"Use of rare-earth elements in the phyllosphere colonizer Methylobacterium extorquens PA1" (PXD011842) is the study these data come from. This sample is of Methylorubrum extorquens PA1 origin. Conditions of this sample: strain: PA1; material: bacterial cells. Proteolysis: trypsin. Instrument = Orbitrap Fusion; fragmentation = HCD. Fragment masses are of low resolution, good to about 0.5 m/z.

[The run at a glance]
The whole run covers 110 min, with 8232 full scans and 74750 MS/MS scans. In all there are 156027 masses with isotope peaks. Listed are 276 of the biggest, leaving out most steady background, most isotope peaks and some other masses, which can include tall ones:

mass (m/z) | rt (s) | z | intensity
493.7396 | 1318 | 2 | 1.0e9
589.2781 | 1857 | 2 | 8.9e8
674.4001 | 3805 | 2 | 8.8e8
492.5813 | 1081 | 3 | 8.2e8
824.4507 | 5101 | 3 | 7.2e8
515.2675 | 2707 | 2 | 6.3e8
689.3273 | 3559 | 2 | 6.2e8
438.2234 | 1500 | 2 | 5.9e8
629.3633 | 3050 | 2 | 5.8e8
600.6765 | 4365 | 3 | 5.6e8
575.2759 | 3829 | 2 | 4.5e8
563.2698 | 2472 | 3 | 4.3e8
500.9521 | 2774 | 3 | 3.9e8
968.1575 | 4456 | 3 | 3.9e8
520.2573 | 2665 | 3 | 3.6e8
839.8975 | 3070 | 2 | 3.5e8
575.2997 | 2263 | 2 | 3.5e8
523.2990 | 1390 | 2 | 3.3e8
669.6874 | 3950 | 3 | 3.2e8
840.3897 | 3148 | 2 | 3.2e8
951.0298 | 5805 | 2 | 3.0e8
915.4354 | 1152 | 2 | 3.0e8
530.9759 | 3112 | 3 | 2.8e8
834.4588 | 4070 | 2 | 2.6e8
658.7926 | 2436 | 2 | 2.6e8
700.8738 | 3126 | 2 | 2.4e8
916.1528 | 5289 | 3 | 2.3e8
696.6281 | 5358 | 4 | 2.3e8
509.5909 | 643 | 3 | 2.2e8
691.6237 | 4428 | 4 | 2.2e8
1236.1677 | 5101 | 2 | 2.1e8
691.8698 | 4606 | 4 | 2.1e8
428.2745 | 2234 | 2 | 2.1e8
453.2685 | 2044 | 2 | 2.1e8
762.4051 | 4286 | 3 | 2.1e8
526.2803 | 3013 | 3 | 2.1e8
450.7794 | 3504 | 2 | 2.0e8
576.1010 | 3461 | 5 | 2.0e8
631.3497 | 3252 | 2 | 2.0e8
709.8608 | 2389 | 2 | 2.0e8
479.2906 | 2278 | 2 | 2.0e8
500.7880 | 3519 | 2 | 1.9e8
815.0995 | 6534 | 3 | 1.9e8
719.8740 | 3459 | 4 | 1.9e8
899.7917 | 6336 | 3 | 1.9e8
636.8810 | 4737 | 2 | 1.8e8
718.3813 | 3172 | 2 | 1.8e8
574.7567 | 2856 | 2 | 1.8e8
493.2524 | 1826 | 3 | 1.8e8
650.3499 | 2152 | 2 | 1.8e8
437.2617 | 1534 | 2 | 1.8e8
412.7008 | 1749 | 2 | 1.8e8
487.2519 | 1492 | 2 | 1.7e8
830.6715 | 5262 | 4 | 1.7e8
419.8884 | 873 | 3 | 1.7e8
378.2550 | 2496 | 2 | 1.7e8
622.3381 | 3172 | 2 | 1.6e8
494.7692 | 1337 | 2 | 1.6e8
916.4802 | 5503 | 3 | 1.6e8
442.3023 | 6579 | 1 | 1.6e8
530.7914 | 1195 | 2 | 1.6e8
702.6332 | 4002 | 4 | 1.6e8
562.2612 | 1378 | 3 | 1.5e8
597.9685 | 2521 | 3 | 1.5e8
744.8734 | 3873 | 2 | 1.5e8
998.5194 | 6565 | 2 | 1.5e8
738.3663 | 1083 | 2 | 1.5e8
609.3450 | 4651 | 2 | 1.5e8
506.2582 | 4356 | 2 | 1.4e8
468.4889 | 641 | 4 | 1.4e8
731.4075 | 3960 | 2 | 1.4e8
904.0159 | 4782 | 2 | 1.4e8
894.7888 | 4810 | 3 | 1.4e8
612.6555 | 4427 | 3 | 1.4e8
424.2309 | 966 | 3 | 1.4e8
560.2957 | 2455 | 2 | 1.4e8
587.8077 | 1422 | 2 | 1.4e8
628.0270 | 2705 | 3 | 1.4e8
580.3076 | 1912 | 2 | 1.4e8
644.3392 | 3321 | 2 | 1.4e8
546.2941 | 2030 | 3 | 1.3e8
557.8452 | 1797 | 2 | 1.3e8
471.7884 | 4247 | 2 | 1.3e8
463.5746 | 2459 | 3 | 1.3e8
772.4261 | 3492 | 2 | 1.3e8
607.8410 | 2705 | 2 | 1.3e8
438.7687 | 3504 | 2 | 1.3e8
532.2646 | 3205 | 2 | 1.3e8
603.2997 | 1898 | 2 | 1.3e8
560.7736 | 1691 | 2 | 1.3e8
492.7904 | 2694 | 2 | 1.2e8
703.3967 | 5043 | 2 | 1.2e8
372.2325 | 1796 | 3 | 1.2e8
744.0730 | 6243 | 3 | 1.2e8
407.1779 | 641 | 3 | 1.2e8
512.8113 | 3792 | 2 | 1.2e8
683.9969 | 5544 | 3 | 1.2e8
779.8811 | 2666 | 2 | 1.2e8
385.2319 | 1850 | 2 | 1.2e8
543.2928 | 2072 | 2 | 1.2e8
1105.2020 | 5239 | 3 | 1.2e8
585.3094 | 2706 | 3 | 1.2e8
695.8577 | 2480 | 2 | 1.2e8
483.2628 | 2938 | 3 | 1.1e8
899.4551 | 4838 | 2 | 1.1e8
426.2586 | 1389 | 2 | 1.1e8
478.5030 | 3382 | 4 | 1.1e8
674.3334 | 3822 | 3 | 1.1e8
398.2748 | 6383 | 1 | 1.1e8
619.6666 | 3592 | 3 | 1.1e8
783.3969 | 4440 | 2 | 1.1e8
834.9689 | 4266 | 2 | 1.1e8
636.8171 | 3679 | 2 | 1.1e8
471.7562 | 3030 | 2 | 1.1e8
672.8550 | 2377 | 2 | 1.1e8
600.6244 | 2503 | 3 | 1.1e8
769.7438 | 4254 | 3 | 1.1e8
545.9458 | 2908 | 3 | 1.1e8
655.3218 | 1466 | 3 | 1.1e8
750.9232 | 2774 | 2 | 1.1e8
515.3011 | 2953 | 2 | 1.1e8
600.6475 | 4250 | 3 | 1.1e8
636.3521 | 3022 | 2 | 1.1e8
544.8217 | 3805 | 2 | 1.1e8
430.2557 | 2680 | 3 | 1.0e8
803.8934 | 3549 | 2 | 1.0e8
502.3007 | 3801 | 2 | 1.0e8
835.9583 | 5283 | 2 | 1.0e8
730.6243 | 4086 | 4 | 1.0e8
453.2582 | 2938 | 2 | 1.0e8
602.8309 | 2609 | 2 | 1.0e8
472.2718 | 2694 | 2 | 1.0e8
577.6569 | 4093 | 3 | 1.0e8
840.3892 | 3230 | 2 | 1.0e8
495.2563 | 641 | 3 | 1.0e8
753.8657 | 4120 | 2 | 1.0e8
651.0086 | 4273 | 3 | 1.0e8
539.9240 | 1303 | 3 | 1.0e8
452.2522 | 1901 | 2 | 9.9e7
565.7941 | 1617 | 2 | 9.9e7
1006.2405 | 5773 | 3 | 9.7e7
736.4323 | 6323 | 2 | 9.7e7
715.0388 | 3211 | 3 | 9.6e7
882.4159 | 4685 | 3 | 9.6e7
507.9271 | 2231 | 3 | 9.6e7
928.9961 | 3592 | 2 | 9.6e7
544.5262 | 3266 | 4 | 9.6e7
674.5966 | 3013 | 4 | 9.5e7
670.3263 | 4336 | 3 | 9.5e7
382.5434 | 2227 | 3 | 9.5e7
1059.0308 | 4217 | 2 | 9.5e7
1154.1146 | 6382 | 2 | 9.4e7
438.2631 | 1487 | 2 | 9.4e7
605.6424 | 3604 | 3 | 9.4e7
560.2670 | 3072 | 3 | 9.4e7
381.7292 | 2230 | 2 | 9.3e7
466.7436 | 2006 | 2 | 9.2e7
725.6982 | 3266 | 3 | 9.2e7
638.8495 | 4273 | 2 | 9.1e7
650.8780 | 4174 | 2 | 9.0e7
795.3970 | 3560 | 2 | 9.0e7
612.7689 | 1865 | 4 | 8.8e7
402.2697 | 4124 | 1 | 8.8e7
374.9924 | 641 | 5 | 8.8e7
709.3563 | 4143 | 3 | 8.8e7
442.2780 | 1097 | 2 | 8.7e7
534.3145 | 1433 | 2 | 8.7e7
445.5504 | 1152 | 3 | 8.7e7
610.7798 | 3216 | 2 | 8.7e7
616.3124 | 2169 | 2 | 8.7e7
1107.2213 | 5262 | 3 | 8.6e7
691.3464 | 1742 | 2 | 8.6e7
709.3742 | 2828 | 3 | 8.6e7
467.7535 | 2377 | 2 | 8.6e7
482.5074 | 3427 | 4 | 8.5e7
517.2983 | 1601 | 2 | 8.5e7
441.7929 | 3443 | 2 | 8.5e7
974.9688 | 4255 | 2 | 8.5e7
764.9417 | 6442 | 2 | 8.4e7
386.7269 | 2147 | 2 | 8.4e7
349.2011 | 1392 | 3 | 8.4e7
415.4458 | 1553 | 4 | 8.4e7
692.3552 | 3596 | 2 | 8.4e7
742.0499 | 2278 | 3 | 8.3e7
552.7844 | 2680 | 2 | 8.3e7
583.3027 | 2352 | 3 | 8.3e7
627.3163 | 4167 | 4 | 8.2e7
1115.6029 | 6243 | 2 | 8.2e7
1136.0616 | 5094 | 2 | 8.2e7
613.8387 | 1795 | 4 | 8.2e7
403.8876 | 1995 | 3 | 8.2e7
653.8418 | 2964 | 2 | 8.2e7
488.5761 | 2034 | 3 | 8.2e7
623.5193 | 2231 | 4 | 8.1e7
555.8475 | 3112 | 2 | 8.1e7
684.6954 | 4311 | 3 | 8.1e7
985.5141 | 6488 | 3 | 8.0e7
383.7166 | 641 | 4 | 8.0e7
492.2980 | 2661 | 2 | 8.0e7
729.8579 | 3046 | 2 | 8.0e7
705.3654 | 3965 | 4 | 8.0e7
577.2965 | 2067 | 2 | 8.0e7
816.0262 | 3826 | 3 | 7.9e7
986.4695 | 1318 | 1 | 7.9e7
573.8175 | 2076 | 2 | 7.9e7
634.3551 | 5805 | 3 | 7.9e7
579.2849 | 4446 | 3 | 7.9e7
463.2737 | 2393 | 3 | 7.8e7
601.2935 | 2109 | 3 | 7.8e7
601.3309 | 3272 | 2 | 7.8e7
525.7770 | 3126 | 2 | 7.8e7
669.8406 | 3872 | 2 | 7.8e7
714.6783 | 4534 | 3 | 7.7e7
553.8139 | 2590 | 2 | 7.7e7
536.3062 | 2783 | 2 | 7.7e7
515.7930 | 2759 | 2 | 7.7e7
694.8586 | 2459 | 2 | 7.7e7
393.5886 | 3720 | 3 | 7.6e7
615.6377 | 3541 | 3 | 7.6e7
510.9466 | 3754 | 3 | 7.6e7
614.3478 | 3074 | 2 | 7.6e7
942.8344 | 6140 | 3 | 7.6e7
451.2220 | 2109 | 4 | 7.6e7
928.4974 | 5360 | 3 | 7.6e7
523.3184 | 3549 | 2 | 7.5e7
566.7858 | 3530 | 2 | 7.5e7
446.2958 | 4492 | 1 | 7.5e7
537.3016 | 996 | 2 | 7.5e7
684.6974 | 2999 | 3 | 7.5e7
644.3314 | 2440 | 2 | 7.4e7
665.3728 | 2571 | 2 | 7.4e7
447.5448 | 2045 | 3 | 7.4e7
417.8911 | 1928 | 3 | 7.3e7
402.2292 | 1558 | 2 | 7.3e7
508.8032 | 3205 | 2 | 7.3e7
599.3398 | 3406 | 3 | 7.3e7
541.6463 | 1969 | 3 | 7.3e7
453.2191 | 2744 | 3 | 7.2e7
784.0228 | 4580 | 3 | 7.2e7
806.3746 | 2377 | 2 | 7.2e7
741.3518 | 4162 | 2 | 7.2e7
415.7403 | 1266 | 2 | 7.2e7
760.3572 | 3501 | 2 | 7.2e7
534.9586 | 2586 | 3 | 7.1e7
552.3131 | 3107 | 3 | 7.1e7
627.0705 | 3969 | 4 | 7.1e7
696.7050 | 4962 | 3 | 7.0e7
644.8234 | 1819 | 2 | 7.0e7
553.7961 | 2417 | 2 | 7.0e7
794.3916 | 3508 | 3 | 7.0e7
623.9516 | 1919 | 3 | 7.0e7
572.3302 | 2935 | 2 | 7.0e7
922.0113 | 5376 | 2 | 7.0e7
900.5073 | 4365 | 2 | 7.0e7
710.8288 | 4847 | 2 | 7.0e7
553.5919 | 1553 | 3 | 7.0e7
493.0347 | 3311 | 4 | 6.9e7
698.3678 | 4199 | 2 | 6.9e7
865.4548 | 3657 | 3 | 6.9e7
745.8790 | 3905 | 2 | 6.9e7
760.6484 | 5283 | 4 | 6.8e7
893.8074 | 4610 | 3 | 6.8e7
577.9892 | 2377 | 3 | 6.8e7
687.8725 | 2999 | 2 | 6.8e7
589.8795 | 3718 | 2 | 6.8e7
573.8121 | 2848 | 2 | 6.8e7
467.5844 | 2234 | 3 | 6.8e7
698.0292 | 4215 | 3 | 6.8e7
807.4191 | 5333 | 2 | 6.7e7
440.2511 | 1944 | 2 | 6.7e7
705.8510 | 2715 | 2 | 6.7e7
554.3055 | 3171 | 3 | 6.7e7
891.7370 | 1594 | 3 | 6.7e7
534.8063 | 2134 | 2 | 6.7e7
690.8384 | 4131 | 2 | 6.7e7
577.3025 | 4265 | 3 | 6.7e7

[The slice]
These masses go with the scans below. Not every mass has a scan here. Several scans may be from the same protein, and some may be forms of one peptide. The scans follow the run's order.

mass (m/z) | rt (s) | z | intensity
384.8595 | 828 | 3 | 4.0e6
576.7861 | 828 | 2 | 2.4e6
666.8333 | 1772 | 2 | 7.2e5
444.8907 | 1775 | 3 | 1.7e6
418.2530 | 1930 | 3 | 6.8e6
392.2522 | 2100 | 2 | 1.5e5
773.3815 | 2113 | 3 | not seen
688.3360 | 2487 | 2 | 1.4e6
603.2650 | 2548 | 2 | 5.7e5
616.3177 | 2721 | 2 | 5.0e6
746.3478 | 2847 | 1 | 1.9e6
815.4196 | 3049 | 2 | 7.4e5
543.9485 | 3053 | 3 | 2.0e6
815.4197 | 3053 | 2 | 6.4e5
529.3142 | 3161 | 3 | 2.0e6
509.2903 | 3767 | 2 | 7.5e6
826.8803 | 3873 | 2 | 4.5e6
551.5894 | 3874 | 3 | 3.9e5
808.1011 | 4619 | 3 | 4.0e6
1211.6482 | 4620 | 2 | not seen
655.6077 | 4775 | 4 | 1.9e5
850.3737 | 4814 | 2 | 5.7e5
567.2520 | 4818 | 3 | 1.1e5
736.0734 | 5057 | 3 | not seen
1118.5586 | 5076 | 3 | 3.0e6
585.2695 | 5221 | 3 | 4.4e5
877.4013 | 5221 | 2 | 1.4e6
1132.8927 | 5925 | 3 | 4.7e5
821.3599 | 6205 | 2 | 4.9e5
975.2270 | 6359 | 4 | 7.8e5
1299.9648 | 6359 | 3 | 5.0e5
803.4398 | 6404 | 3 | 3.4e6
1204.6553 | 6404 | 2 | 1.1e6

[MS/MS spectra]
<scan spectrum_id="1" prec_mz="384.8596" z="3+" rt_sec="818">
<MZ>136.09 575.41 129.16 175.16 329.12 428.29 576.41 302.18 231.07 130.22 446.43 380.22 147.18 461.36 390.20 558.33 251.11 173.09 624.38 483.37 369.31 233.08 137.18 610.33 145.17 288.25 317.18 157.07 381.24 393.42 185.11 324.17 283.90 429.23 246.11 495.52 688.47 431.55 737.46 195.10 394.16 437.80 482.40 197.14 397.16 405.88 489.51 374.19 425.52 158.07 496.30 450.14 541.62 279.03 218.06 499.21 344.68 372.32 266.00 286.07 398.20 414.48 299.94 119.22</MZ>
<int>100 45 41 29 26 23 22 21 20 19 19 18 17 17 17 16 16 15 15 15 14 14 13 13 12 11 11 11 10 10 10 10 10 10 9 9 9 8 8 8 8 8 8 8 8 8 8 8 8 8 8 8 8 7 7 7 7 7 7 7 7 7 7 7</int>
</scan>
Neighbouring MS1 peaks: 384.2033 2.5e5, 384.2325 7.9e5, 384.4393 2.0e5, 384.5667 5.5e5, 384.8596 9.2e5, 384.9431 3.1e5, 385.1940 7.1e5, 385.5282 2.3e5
Assignment: YDDAINASKR (99%)
Protein: Outer membrane protein assembly factor BamD (bamD, B7KSD1, Methylorubrum extorquens)
Interpreted peaks:
136.09 → immonium Y
175.16 → y1
251.11 → a2
279.03 → b2
288.25 → y5++
344.68 → y6++
372.32 → y3-H2O
380.22 → y7++
390.20 → y3
394.16 → b3
437.80 → y8++
461.36 → y4
495.52 → y9++
575.41 → y5
576.41 → y5 13C
688.47 → y6

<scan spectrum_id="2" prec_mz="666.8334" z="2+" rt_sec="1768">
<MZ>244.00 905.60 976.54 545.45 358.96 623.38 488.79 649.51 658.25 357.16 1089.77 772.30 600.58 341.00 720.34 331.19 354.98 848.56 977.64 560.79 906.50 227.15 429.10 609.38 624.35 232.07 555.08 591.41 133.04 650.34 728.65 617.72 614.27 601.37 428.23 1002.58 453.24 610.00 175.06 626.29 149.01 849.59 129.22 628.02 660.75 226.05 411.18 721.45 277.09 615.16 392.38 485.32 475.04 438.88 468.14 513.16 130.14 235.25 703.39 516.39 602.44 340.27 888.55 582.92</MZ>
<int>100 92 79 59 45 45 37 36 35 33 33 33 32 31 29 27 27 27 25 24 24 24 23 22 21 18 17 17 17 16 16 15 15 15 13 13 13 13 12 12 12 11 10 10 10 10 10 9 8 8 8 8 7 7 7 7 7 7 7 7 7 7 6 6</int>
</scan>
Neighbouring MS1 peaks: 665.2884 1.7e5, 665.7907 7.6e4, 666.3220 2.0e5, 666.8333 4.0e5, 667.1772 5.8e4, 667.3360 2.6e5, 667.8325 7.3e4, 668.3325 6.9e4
Assignment: DQLAGKEMEVGR (99%)
Protein: Outer membrane protein assembly factor BamD (bamD, B7KSD1, Methylorubrum extorquens)
Interpreted peaks:
175.06 → y1
226.05 → b2-H2O
227.15 → b2-NH3
232.07 → y2
244.00 → b2
331.19 → y3
340.27 → b3-NH3
357.16 → b3
411.18 → b4-NH3
428.23 → b4
453.24 → y8++
468.14 → b5-NH3
485.32 → b5
488.79 → y9++
545.45 → y10++
591.41 → y5
609.38 → y11++
658.25 → precursor-H2O++
703.39 → y6-NH3
720.34 → y6
721.45 → y6 13C
848.56 → y7
849.59 → y7 13C
888.55 → y8-NH3
905.60 → y8
906.50 → y8 13C
976.54 → y9
977.64 → y9 13C
1002.58 → b9
1089.77 → y10

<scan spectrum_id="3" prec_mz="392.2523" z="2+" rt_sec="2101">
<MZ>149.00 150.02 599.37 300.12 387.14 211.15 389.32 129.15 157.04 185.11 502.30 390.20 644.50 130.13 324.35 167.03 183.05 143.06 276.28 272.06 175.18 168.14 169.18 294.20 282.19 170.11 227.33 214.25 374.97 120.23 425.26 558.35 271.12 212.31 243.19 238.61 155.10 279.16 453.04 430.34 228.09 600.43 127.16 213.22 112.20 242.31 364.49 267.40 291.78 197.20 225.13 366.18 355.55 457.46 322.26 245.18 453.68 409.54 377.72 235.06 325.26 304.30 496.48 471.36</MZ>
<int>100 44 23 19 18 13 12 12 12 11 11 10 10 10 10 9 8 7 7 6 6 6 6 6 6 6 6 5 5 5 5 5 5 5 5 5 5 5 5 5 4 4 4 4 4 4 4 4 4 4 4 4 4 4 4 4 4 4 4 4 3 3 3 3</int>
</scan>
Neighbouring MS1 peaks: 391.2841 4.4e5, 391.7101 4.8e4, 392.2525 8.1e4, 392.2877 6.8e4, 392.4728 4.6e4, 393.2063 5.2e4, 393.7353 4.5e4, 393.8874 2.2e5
Assignment: IAPLIEK (90%)
Protein: ATP-dependent DNA helicase RecG (recG, A0AAX3WGU7, Methylorubrum extorquens)
Interpreted peaks:
129.15 → y1-H2O
157.04 → a2
167.03 → b2-H2O
185.11 → b2
276.28 → y2
282.19 → b3
300.12 → y5++
389.32 → y3
502.30 → y4
599.37 → y5
600.43 → y5 13C

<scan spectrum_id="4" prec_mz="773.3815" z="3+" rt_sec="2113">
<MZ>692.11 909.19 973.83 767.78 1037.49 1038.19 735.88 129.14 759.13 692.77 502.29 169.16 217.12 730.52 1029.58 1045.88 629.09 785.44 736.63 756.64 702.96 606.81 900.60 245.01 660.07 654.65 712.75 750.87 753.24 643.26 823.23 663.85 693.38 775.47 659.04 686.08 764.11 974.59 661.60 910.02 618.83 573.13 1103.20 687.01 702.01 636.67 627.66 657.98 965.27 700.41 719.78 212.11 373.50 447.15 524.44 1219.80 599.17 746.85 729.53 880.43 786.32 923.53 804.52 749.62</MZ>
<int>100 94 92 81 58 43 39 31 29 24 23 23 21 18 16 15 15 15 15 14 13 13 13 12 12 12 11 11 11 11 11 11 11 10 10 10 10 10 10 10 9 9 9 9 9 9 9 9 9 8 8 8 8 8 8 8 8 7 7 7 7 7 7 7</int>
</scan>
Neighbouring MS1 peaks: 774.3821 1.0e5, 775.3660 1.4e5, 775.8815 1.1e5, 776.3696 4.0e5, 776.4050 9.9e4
Assignment: LMKEGNENFRNEAPSLAANGR (99%)
Protein: Carbonic anhydrase (BK022_17445, A0A1S1NY64, Methylorubrum extorquens)
Interpreted peaks:
217.12 → a2
245.01 → b2
502.29 → b4
692.11 → y19+++
702.01 → y13++
735.88 → y20+++
759.13 → y14++
785.44 → y8
786.32 → y8 13C
823.23 → y15++
880.43 → y16++
909.19 → y17++
973.83 → y18++
1037.49 → y19++
1103.20 → y20++
1219.80 → b10

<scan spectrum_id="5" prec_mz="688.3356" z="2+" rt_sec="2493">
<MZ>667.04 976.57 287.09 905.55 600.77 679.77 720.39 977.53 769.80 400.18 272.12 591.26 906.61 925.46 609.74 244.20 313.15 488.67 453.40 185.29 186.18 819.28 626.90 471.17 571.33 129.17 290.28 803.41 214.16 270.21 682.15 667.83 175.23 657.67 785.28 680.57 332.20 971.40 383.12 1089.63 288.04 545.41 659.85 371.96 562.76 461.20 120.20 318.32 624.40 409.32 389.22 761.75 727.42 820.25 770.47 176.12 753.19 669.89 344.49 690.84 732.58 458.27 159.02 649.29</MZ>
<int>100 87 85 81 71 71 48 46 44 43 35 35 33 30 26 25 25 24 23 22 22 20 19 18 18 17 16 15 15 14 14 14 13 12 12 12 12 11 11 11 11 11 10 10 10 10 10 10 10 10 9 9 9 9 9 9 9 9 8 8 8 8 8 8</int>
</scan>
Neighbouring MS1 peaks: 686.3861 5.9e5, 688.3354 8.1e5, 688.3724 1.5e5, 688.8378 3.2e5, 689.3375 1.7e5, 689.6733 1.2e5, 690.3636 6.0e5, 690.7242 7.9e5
Relative to scan 2, the neutral mass is about 43.00 Da heavier. Recurring here: that scan's y1, y5, y6, y8, y8++, y9, y10 and y10++. Moved by the same mass: that scan's b2 to 287.09, b3 to 400.18, b4 to 471.17.
Assignment: [+43.0058]-DQLAGKEMEVGR (80%)
Protein: Outer membrane protein assembly factor BamD (bamD, B7KSD1, Methylorubrum extorquens), if the peptide is right
Interpreted peaks:
159.02 → b1
175.23 → y1
214.16 → y2-H2O
287.09 → b2
313.15 → y3-H2O
383.12 → b3-NH3
400.18 → b3
453.40 → y8++
471.17 → b4
545.41 → y10++
591.26 → y5
679.77 → precursor-H2O++
720.39 → y6
785.28 → b7
905.55 → y8
906.61 → y8 13C
976.57 → y9
977.53 → y9 13C
1089.63 → y10

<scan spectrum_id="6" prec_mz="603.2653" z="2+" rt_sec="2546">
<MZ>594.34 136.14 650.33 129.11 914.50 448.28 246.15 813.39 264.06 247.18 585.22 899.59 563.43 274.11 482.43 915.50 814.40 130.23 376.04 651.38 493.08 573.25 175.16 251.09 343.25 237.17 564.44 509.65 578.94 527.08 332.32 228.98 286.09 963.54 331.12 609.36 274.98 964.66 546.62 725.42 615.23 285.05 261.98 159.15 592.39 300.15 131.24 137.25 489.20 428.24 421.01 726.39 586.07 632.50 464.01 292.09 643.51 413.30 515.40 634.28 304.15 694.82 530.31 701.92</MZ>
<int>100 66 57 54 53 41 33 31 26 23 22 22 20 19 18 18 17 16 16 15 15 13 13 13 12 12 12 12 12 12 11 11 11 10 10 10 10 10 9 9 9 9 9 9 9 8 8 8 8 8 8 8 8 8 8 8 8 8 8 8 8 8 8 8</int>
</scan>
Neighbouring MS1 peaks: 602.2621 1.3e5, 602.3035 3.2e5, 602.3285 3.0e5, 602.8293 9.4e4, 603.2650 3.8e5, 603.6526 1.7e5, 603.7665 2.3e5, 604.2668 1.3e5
Assignment: QYTYSDWSR (99%)
Protein: Outer membrane protein assembly factor BamD (bamD, B7KSD1, Methylorubrum extorquens)
Interpreted peaks:
136.14 → immonium Y
159.15 → immonium W
175.16 → y1
274.11 → b2-H2O
292.09 → b2
448.28 → y3
530.31 → y8-H2O++
563.43 → y4
594.34 → precursor-H2O++
643.51 → b5
650.33 → y5
651.38 → y5 13C
813.39 → y6
814.40 → y6 13C
914.50 → y7
915.50 → y7 13C

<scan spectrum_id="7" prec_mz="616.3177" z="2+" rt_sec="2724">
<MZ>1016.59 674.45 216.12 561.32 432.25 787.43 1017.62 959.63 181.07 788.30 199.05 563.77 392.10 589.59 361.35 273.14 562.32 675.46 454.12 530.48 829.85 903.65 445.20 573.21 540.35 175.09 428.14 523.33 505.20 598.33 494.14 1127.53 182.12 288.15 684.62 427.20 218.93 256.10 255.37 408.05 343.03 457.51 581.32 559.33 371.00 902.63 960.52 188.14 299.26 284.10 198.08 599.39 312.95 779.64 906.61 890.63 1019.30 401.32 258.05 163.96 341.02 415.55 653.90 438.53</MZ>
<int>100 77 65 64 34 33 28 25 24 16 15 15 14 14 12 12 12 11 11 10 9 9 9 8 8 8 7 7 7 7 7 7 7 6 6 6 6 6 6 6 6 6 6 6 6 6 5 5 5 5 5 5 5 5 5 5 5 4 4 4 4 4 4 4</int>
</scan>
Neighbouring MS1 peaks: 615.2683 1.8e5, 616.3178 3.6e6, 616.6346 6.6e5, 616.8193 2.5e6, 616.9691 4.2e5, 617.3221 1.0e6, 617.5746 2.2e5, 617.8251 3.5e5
Assignment: SQGGDLLEASVR (99%)
Protein: Carbonic anhydrase (BK022_17445, A0A1S1NY64, Methylorubrum extorquens)
Interpreted peaks:
175.09 → y1
188.14 → a2
198.08 → b2-H2O
199.05 → b2-NH3
216.12 → b2
256.10 → b3-NH3
273.14 → b3
361.35 → y3
427.20 → b5-H2O
428.14 → b5-NH3
432.25 → y4
445.20 → b5
540.35 → b6-H2O
561.32 → y5
562.32 → y5 13C
674.45 → y6
675.46 → y6 13C
787.43 → y7
788.30 → y7 13C
902.63 → y8
959.63 → y9
960.52 → y9 13C
1016.59 → y10
1017.62 → y10 13C
1127.53 → y11-NH3

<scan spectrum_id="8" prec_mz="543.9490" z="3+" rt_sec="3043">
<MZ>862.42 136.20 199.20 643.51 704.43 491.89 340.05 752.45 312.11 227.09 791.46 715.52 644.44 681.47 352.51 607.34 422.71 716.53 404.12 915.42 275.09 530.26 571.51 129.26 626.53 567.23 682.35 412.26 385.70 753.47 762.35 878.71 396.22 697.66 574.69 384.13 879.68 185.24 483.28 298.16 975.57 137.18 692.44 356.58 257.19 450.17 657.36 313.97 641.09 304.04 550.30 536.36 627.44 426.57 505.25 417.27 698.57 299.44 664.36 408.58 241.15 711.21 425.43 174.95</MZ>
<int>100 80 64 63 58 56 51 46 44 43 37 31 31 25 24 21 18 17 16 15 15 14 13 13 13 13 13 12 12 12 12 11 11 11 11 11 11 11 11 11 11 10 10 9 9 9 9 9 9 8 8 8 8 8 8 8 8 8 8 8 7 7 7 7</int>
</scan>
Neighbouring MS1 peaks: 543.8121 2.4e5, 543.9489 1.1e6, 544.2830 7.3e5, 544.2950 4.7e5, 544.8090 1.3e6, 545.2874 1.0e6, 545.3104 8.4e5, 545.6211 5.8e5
Assignment: KGLLMTAYANYEGAK (99%)
Protein: Outer membrane protein assembly factor BamD (bamD, B7KSD1, Methylorubrum extorquens)
Interpreted peaks:
136.20 → immonium Y
257.19 → y3-H2O
275.09 → y3
299.44 → b3
404.12 → y4
412.26 → b4
550.30 → y5-NH3
567.23 → y5
664.36 → y6-NH3
681.47 → y6
682.35 → y6 13C
715.52 → b7
716.53 → b7 13C
752.45 → y7
753.47 → y7 13C
878.71 → b8
915.42 → y8

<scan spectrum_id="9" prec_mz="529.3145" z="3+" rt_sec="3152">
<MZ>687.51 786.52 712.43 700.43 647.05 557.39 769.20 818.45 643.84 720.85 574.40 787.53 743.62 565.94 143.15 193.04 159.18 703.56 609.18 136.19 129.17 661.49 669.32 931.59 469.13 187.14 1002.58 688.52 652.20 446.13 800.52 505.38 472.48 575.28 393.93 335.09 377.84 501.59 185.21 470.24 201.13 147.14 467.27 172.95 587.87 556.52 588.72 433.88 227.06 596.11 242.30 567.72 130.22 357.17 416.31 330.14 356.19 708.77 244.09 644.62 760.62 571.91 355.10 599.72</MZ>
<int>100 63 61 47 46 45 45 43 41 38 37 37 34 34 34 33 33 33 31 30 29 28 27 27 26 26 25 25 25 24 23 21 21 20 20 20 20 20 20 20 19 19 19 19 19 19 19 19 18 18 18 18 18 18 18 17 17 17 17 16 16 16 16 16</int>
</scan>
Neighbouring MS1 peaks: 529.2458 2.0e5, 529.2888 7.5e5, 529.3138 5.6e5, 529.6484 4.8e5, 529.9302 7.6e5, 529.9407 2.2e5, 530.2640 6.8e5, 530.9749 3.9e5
Assignment: RLTTQSLVIQDALK (98%)
Protein: Carbonic anhydrase (BK022_17445, A0A1S1NY64, Methylorubrum extorquens)
Interpreted peaks:
129.17 → a1 or y1-H2O
147.14 → y1
242.30 → a2 or y2-H2O
393.93 → y7++
472.48 → b4
574.40 → y5
687.51 → y6
688.52 → y6 13C
720.85 → b13++
786.52 → y7
787.53 → y7 13C
800.52 → b7

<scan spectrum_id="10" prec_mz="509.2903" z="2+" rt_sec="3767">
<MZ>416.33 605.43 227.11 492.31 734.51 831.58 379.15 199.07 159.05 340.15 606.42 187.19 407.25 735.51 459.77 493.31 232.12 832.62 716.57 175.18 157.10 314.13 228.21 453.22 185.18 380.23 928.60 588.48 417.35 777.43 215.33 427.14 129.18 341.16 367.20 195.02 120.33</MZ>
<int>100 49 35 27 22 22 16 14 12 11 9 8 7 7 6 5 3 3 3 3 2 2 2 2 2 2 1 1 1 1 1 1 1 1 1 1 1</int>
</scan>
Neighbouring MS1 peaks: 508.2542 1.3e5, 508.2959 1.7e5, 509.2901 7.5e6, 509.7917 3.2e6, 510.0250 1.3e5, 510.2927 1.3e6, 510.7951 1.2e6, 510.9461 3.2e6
Assignment: VSPEILFGR (99%)
Protein: Carbonic anhydrase (BK022_17445, A0A1S1NY64, Methylorubrum extorquens)
Interpreted peaks:
157.10 → y1-H2O
159.05 → a2
175.18 → y1
187.19 → b2
232.12 → y2
379.15 → y3
380.23 → y3 13C
407.25 → y7-H2O++
416.33 → y7++
459.77 → y8++
492.31 → y4
493.31 → y4 13C
605.43 → y5
606.42 → y5 13C
716.57 → y6-H2O
734.51 → y6
735.51 → y6 13C
831.58 → y7
832.62 → y7 13C

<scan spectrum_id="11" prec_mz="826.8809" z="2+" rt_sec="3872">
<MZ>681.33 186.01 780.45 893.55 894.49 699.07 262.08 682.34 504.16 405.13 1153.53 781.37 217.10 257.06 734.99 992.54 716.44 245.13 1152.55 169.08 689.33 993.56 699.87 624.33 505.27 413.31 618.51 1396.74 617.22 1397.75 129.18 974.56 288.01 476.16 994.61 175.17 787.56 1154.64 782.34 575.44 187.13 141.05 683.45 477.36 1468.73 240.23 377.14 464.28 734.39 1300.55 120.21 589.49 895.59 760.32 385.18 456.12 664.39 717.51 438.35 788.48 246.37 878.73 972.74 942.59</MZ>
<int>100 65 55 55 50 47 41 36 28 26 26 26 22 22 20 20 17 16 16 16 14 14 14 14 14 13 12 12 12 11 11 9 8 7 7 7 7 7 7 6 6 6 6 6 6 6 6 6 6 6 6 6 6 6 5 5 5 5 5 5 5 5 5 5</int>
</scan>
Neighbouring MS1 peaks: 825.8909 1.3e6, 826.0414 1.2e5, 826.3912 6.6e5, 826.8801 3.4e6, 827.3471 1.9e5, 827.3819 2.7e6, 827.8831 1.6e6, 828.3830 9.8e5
Assignment: GQAPFC[+57.0215]VLVGC[+57.0215]SDSR (99%)
Protein: Carbonic anhydrase (BK022_17445, A0A1S1NY64, Methylorubrum extorquens)
Interpreted peaks:
120.21 → immonium F
169.08 → b2-NH3
175.17 → y1
186.01 → b2
240.23 → b3-NH3
245.13 → y2-NH3
257.06 → b3
262.08 → y2
377.14 → y3
438.35 → y8-H2O++
464.28 → y4
624.33 → y5
664.39 → y6-NH3
681.33 → y6
682.34 → y6 13C
699.07 → y12++
734.39 → y13++
760.32 → b7
780.45 → y7
781.37 → y7 13C
893.55 → y8
972.74 → b9
974.56 → y9-H2O
992.54 → y9
993.56 → y9 13C
1152.55 → y10
1396.74 → y12
1397.75 → y12 13C

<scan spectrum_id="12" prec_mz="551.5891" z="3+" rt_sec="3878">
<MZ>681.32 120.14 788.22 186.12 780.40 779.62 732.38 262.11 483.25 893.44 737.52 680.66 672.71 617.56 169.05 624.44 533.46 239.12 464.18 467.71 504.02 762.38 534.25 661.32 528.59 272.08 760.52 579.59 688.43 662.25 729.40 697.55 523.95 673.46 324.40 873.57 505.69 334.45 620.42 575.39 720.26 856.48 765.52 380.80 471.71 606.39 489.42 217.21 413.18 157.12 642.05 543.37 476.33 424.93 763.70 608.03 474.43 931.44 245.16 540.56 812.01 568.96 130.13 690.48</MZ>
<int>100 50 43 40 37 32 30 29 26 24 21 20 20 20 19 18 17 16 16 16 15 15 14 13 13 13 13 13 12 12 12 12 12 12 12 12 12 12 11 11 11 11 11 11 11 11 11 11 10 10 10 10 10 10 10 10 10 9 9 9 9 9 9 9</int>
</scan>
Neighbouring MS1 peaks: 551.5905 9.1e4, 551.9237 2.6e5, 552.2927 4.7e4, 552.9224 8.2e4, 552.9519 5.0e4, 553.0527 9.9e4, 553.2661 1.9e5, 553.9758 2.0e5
Same neutral mass as scan 11, at another charge and at about the same time. The peaks in common include that scan's b2, y2, y4, y6, y7 and y8.
Assignment: GQAPFC[+57.0215]VLVGC[+57.0215]SDSR (99%)
Protein: Carbonic anhydrase (BK022_17445, A0A1S1NY64, Methylorubrum extorquens)
Interpreted peaks:
120.14 → immonium F
157.12 → y1-H2O
169.05 → b2-NH3
186.12 → b2
239.12 → b3-H2O
245.16 → y2-NH3
262.11 → y2
380.80 → b7++
464.18 → y4
483.25 → b5-H2O
661.32 → b6
681.32 → y6
780.40 → y7
893.44 → y8

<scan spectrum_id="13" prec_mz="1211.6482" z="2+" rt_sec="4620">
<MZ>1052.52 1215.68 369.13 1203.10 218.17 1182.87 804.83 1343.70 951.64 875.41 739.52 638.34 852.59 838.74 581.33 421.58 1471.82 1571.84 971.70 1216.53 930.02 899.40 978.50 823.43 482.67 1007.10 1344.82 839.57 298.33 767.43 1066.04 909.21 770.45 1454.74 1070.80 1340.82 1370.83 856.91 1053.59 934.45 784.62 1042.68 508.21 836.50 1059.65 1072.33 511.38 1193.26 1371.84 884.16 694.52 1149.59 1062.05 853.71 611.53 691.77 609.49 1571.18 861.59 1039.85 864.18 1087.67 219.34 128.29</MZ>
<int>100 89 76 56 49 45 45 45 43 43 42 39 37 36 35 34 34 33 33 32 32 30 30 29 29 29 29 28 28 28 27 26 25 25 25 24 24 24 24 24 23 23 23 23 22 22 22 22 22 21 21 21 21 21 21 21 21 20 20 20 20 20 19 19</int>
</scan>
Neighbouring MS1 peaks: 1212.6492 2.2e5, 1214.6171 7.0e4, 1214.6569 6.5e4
Assignment: ALIALQELVQKYPTSEYAADAK (99%)
Protein: Outer membrane protein assembly factor BamD (bamD, B7KSD1, Methylorubrum extorquens)
Interpreted peaks:
218.17 → y2
298.33 → b3
638.34 → y6
739.52 → b7
767.43 → y7
836.50 → y8-H2O
852.59 → b8
853.71 → b8 13C
951.64 → b9
1052.52 → y10
1053.59 → y10 13C
1203.10 → precursor-H2O++
1215.68 → y11
1216.53 → y11 13C
1343.70 → y12
1344.82 → y12 13C
1370.83 → b12
1371.84 → b12 13C
1454.74 → y13-NH3
1471.82 → y13

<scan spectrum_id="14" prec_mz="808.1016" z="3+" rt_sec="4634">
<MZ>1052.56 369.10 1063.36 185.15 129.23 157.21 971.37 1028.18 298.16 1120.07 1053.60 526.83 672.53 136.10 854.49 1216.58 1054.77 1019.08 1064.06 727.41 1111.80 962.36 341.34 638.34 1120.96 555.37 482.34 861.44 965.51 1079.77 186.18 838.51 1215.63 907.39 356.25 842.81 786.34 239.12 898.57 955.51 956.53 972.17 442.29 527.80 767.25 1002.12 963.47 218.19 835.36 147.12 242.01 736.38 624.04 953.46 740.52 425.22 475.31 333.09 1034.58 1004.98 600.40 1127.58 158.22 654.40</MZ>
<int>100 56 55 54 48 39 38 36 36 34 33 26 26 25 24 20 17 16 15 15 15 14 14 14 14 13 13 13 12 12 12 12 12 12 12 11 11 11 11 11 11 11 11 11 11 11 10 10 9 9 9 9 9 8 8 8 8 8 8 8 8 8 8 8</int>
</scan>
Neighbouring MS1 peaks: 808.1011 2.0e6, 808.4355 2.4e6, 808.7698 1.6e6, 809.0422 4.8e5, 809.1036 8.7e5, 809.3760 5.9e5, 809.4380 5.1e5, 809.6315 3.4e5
Same neutral mass as scan 13, at another charge and at about the same time. Recurring here: scan 13's b3, y2, y6, y7, y10 and y11.
Assignment: ALIALQELVQKYPTSEYAADAK (99%)
Protein: Outer membrane protein assembly factor BamD (bamD, B7KSD1, Methylorubrum extorquens)
Interpreted peaks:
129.23 → y1-H2O
136.10 → immonium Y
147.12 → y1
157.21 → a2
185.15 → b2
218.19 → y2
298.16 → b3
333.09 → y3
369.10 → b4
475.31 → y5
482.34 → b5
526.83 → y10++
638.34 → y6
672.53 → y12++
736.38 → y13++
767.25 → y7
786.34 → y14++
842.81 → y15++
854.49 → y8
907.39 → y16++
955.51 → y9
965.51 → b17-H2O++
971.37 → y17++
1034.58 → y10-H2O
1052.56 → y10
1053.60 → y10 13C
1063.36 → y19++
1079.77 → b10
1120.07 → y20++
1215.63 → y11

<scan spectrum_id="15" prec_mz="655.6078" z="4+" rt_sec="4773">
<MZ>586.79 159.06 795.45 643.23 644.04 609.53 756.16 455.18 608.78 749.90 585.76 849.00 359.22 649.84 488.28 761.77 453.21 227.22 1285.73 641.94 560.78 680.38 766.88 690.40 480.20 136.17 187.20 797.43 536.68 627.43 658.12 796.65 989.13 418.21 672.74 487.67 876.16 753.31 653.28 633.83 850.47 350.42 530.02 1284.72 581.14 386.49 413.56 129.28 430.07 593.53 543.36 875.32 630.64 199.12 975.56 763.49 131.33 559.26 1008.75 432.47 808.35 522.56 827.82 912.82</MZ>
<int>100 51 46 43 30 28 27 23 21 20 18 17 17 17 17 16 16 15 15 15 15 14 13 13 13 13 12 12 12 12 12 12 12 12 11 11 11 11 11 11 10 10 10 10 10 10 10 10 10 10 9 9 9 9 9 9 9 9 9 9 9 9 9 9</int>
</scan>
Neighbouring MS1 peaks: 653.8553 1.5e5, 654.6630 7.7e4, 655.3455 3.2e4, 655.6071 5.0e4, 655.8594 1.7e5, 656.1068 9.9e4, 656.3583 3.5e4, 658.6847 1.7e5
Assignment: IVHGALDRLPVLPEWQDASYLAR (99%)
Protein: ATP-dependent DNA helicase RecG (recG, A0AAX3WGU7, Methylorubrum extorquens)
Interpreted peaks:
136.17 → immonium Y
159.06 → immonium W
350.42 → b3
359.22 → y3
488.28 → b9++
586.79 → b11++
609.53 → y5
643.23 → b12++
680.38 → y6
756.16 → b14++
795.45 → y7
849.00 → b15++
975.56 → b9
1284.72 → b12

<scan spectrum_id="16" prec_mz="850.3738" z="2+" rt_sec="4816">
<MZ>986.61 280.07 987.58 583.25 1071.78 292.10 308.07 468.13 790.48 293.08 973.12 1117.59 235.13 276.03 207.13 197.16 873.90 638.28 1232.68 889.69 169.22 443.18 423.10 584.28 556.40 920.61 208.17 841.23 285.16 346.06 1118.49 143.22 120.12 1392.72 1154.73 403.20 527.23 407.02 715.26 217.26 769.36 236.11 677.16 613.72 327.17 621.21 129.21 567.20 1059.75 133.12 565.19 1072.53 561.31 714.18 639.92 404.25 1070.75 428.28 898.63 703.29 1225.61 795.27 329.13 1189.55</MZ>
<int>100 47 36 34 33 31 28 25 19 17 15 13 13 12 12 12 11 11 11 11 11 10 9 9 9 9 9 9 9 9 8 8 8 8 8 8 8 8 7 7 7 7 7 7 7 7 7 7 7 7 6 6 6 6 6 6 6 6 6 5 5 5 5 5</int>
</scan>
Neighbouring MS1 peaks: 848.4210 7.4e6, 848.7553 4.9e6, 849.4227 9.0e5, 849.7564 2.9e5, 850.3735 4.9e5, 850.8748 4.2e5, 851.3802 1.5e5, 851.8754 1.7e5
Assignment: C[+57.0215]FC[+57.0215]DMPVSFLNGPR (99%)
Protein: Uncharacterized protein (TK0001_3328, A0A2N9ARY1, Methylorubrum extorquens)
Interpreted peaks:
120.12 → immonium F
133.12 → a1
280.07 → a2
308.07 → b2
329.13 → y3
443.18 → y4
468.13 → b3
556.40 → y5
565.19 → b4-H2O
583.25 → b4
584.28 → b4 13C
714.18 → b5
790.48 → y7
841.23 → precursor-H2O++
889.69 → y8
986.61 → y9
987.58 → y9 13C
1117.59 → y10
1118.49 → y10 13C
1232.68 → y11
1392.72 → y12

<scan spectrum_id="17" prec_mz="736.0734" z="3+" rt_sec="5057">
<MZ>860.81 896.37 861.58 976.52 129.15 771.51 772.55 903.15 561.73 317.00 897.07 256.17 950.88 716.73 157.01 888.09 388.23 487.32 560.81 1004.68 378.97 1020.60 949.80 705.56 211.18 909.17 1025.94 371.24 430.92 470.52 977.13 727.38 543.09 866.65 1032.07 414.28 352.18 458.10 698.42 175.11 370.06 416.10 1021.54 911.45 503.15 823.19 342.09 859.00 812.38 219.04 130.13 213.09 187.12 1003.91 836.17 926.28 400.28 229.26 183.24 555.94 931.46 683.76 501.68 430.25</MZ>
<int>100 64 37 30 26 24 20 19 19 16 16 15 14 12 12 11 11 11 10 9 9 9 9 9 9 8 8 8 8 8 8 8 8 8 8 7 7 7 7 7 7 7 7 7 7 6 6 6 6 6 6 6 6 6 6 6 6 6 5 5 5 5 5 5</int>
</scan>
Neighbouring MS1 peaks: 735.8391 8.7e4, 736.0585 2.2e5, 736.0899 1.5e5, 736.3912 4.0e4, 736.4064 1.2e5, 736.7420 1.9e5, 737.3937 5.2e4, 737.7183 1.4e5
Assignment: SGGDVAPGLRPSLLDPLFAPAR (90%)
Protein: ATP-dependent DNA helicase RecG (recG, A0AAX3WGU7, Methylorubrum extorquens)
Interpreted peaks:
157.01 → y1-H2O
175.11 → y1
229.26 → y2-NH3
317.00 → b4
388.23 → a5
414.28 → y4
416.10 → b5
487.32 → b6
771.51 → y7
860.81 → y16++
896.37 → y17++
897.07 → b18++

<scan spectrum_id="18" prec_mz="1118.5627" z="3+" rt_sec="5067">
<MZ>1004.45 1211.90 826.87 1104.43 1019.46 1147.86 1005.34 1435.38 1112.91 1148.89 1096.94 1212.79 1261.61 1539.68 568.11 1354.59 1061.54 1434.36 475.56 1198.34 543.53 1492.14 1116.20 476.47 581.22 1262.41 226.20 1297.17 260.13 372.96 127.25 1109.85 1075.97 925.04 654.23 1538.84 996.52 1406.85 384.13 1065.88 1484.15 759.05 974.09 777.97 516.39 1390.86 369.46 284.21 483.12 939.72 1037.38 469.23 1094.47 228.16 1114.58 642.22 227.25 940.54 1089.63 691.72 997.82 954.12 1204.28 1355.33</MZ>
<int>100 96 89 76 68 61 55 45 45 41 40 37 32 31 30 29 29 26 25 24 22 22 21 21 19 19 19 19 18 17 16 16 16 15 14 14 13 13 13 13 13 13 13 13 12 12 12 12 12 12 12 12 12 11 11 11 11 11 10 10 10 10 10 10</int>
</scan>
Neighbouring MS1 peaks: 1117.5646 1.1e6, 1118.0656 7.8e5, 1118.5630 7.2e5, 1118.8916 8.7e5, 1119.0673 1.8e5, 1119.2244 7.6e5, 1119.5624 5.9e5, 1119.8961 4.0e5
Assignment: AMGLNC[+57.0215]DAVQSGISGLQPFSC[+57.0215]PLPSPRPLGAR (90%)
Protein: Uncharacterized protein (TK0001_3328, A0A2N9ARY1, Methylorubrum extorquens)
Interpreted peaks:
228.16 → y2-H2O
260.13 → b3
469.23 → b5-H2O
777.97 → y14++
826.87 → y15++
974.09 → b19++
1019.46 → y19++
1075.97 → y20++
1104.43 → y21++
1112.91 → precursor-H2O+++
1147.86 → y22++
1211.90 → y23++
1261.61 → y24++
1297.17 → y25++
1354.59 → y26++
1434.36 → y27++
1538.84 → y29-H2O++

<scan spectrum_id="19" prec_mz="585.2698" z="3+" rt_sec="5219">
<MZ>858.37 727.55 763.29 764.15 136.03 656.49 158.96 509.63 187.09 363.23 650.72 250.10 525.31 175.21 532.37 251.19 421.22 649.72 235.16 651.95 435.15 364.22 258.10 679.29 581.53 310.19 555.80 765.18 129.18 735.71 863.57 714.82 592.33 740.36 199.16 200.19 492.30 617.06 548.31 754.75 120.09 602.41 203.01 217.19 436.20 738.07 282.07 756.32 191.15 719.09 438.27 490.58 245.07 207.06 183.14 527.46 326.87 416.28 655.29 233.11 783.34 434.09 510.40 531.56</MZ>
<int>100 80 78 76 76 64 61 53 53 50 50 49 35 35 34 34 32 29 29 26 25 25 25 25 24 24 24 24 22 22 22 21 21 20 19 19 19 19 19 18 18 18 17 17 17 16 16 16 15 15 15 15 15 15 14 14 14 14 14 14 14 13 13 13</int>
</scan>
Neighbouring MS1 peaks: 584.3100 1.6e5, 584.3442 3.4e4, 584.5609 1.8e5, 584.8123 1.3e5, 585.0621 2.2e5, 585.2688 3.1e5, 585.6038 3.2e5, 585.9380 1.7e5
Assignment: DAAYAQYLMAMSQYK (99%)
Protein: Outer membrane protein assembly factor BamD (bamD, B7KSD1, Methylorubrum extorquens)
Interpreted peaks:
129.18 → y1-H2O
136.03 → immonium Y
187.09 → b2
258.10 → b3
310.19 → y2
421.22 → b4
438.27 → y3
492.30 → b5
525.31 → y4
592.33 → a6
656.49 → y5
727.55 → y6
783.34 → b7
858.37 → y7

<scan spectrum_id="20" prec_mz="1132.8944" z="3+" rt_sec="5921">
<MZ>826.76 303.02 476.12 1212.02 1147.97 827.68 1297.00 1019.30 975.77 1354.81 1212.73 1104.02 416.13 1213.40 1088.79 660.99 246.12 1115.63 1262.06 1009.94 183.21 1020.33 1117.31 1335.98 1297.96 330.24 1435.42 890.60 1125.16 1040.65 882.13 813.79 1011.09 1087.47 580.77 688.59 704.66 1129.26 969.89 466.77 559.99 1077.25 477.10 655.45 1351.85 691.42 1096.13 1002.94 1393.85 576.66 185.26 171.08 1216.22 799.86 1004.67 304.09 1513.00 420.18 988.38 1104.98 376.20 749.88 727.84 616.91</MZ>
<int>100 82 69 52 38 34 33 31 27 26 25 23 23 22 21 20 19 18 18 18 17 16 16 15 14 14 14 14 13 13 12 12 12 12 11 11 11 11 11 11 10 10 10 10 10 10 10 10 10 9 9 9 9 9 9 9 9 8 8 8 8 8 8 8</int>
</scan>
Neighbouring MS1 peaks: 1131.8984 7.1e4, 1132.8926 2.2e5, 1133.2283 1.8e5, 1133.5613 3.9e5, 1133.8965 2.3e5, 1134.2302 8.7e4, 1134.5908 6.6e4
Assignment: unassigned

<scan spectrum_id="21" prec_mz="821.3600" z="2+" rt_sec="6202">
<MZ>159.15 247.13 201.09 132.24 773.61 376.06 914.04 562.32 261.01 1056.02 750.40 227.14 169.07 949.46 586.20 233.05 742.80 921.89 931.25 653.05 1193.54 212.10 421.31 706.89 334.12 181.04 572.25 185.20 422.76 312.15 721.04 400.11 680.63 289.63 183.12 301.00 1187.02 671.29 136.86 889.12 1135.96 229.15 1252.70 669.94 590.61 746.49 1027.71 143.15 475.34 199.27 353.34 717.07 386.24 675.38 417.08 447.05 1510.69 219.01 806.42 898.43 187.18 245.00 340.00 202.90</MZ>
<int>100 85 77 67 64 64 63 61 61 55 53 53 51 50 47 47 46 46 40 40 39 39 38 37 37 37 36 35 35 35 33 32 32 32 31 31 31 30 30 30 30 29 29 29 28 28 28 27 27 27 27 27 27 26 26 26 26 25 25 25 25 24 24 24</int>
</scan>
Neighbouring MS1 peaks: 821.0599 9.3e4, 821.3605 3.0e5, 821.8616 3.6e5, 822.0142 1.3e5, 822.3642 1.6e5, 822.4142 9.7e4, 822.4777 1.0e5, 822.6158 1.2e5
Assignment: YGLSDGQVEWMEDI (99%)
Protein: Carbonic anhydrase (BK022_17445, A0A1S1NY64, Methylorubrum extorquens)
Interpreted peaks:
132.24 → y1
159.15 → immonium W
229.15 → y2-H2O
247.13 → y2
334.12 → b3
376.06 → y3
421.31 → b4
675.38 → y5-H2O
949.46 → b9
1510.69 → b13

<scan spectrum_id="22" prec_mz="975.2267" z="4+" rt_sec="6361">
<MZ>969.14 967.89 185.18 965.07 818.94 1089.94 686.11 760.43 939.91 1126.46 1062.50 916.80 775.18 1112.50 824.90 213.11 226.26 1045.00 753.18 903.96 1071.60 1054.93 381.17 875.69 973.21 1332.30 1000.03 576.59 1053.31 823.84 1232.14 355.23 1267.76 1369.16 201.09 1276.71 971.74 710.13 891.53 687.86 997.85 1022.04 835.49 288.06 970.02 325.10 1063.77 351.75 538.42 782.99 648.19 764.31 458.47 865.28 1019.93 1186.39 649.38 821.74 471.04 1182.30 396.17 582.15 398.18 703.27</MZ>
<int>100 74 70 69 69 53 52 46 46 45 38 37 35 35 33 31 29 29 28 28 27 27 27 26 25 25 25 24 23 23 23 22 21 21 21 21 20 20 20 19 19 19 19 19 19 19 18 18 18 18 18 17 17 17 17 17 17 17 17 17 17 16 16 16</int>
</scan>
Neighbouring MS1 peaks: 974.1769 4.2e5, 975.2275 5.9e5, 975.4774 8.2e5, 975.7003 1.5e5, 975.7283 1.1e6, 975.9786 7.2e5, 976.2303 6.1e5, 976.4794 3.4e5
Assignment: LVEAYMALGLTGEAQTAAAVLGHNFPDSPWYQDAYK (90%)
Protein: Outer membrane protein assembly factor BamD (bamD, B7KSD1, Methylorubrum extorquens)
Interpreted peaks:
185.18 → a2
213.11 → b2
381.17 → y3
760.43 → b7-H2O
824.90 → b16++
891.53 → b8
973.21 → y7
1054.93 → y18++
1089.94 → y19++
1186.39 → y33+++

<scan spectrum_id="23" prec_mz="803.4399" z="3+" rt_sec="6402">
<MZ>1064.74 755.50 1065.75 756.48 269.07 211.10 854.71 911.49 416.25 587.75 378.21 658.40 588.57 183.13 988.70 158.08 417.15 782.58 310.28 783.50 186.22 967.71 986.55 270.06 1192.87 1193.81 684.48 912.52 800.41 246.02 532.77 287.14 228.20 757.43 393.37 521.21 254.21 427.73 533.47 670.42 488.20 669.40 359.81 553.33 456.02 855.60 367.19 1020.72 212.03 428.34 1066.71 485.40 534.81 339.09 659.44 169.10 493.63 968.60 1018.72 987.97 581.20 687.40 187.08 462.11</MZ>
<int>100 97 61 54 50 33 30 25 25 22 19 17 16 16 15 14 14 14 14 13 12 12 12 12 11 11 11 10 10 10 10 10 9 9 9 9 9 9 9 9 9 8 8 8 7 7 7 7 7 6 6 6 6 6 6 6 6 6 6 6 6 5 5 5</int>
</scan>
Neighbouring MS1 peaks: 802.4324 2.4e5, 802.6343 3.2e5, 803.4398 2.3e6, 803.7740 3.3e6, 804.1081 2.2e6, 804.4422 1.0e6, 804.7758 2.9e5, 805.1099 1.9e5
Assignment: NATFPGVIGEMVQPIVPAVLEAR (99%)
Protein: Carbonic anhydrase (BK022_17445, A0A1S1NY64, Methylorubrum extorquens)
Interpreted peaks:
169.10 → b2-NH3
186.22 → b2
228.20 → y2-H2O
246.02 → y2
287.14 → b3
416.25 → b4-H2O
488.20 → y4
658.40 → y6
659.44 → y6 13C
669.40 → b7-H2O
670.42 → b7-NH3
687.40 → b7
755.50 → y7
756.48 → y7 13C
782.58 → b8-H2O
800.41 → b8
854.71 → y8
855.60 → y8 13C
911.49 → y17++ or b18++
967.71 → y9
986.55 → b10
1064.74 → y10
1065.75 → y10 13C
1192.87 → y11
1193.81 → y11 13C

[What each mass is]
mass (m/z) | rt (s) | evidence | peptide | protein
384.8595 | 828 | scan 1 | YDDAINASKR | bamD
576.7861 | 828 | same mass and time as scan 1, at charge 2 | YDDAINASKR | bamD
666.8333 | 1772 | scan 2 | DQLAGKEMEVGR | bamD
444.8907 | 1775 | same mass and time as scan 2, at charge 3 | DQLAGKEMEVGR | bamD
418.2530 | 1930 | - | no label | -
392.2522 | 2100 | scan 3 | IAPLIEK | recG
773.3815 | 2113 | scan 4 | LMKEGNENFRNEAPSLAANGR | Carbonic anhydrase (A0A1S1NY64)
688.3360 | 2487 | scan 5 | [+43.0058]-DQLAGKEMEVGR (uncertain) | bamD, if the peptide is right
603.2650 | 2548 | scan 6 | QYTYSDWSR | bamD
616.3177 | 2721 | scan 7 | SQGGDLLEASVR | Carbonic anhydrase (A0A1S1NY64)
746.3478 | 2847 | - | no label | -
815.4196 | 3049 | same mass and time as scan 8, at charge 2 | KGLLMTAYANYEGAK | bamD
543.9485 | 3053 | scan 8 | KGLLMTAYANYEGAK | bamD
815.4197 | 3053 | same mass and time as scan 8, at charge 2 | KGLLMTAYANYEGAK | bamD
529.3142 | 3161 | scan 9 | RLTTQSLVIQDALK | Carbonic anhydrase (A0A1S1NY64)
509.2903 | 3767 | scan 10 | VSPEILFGR | Carbonic anhydrase (A0A1S1NY64)
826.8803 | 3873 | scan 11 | GQAPFC[+57.0215]VLVGC[+57.0215]SDSR | Carbonic anhydrase (A0A1S1NY64)
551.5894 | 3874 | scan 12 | GQAPFC[+57.0215]VLVGC[+57.0215]SDSR | Carbonic anhydrase (A0A1S1NY64)
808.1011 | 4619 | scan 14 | ALIALQELVQKYPTSEYAADAK | bamD
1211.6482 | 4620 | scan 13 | ALIALQELVQKYPTSEYAADAK | bamD
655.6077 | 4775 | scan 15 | IVHGALDRLPVLPEWQDASYLAR | recG
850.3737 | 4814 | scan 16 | C[+57.0215]FC[+57.0215]DMPVSFLNGPR | Uncharacterized protein (A0A2N9ARY1)
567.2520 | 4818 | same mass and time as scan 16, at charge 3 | C[+57.0215]FC[+57.0215]DMPVSFLNGPR | Uncharacterized protein (A0A2N9ARY1)
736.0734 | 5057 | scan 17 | SGGDVAPGLRPSLLDPLFAPAR | recG
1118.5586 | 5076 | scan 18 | AMGLNC[+57.0215]DAVQSGISGLQPFSC[+57.0215]PLPSPRPLGAR | Uncharacterized protein (A0A2N9ARY1)
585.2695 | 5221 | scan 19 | DAAYAQYLMAMSQYK | bamD
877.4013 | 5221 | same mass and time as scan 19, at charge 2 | DAAYAQYLMAMSQYK | bamD
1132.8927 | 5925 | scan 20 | no label | -
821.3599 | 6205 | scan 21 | YGLSDGQVEWMEDI | Carbonic anhydrase (A0A1S1NY64)
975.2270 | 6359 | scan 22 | LVEAYMALGLTGEAQTAAAVLGHNFPDSPWYQDAYK | bamD
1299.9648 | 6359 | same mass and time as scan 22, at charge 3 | LVEAYMALGLTGEAQTAAAVLGHNFPDSPWYQDAYK | bamD
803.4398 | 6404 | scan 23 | NATFPGVIGEMVQPIVPAVLEAR | Carbonic anhydrase (A0A1S1NY64)
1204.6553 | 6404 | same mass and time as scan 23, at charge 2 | NATFPGVIGEMVQPIVPAVLEAR | Carbonic anhydrase (A0A1S1NY64)

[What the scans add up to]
- Scans 1, 2, 6, 8, 13, 14, 19 and 22: 7 peptides of Outer membrane protein assembly factor BamD (bamD, B7KSD1, Methylorubrum extorquens). These scans cover residues 77-110, 120-134, 149-170, 178-189 and 224-259 of its 291 residues. Scan 5 may belong here too.
- Scans 3, 15 and 17: 3 peptides of ATP-dependent DNA helicase RecG (recG, A0AAX3WGU7, Methylorubrum extorquens). These scans cover residues 20-41, 50-56 and 199-221 of its 729 residues.
- Scans 4, 7, 9, 10, 11, 12, 21 and 23: 7 peptides of Carbonic anhydrase (BK022_17445, A0A1S1NY64, Methylorubrum extorquens). These scans cover residues 58-78, 87-110, 166-200, 209-222 and 233-246 of its 246 residues.
- Scans 16 and 18: 2 peptides of Uncharacterized protein (TK0001_3328, A0A2N9ARY1, Methylorubrum extorquens). These scans cover residues 55-100 of its 108 residues.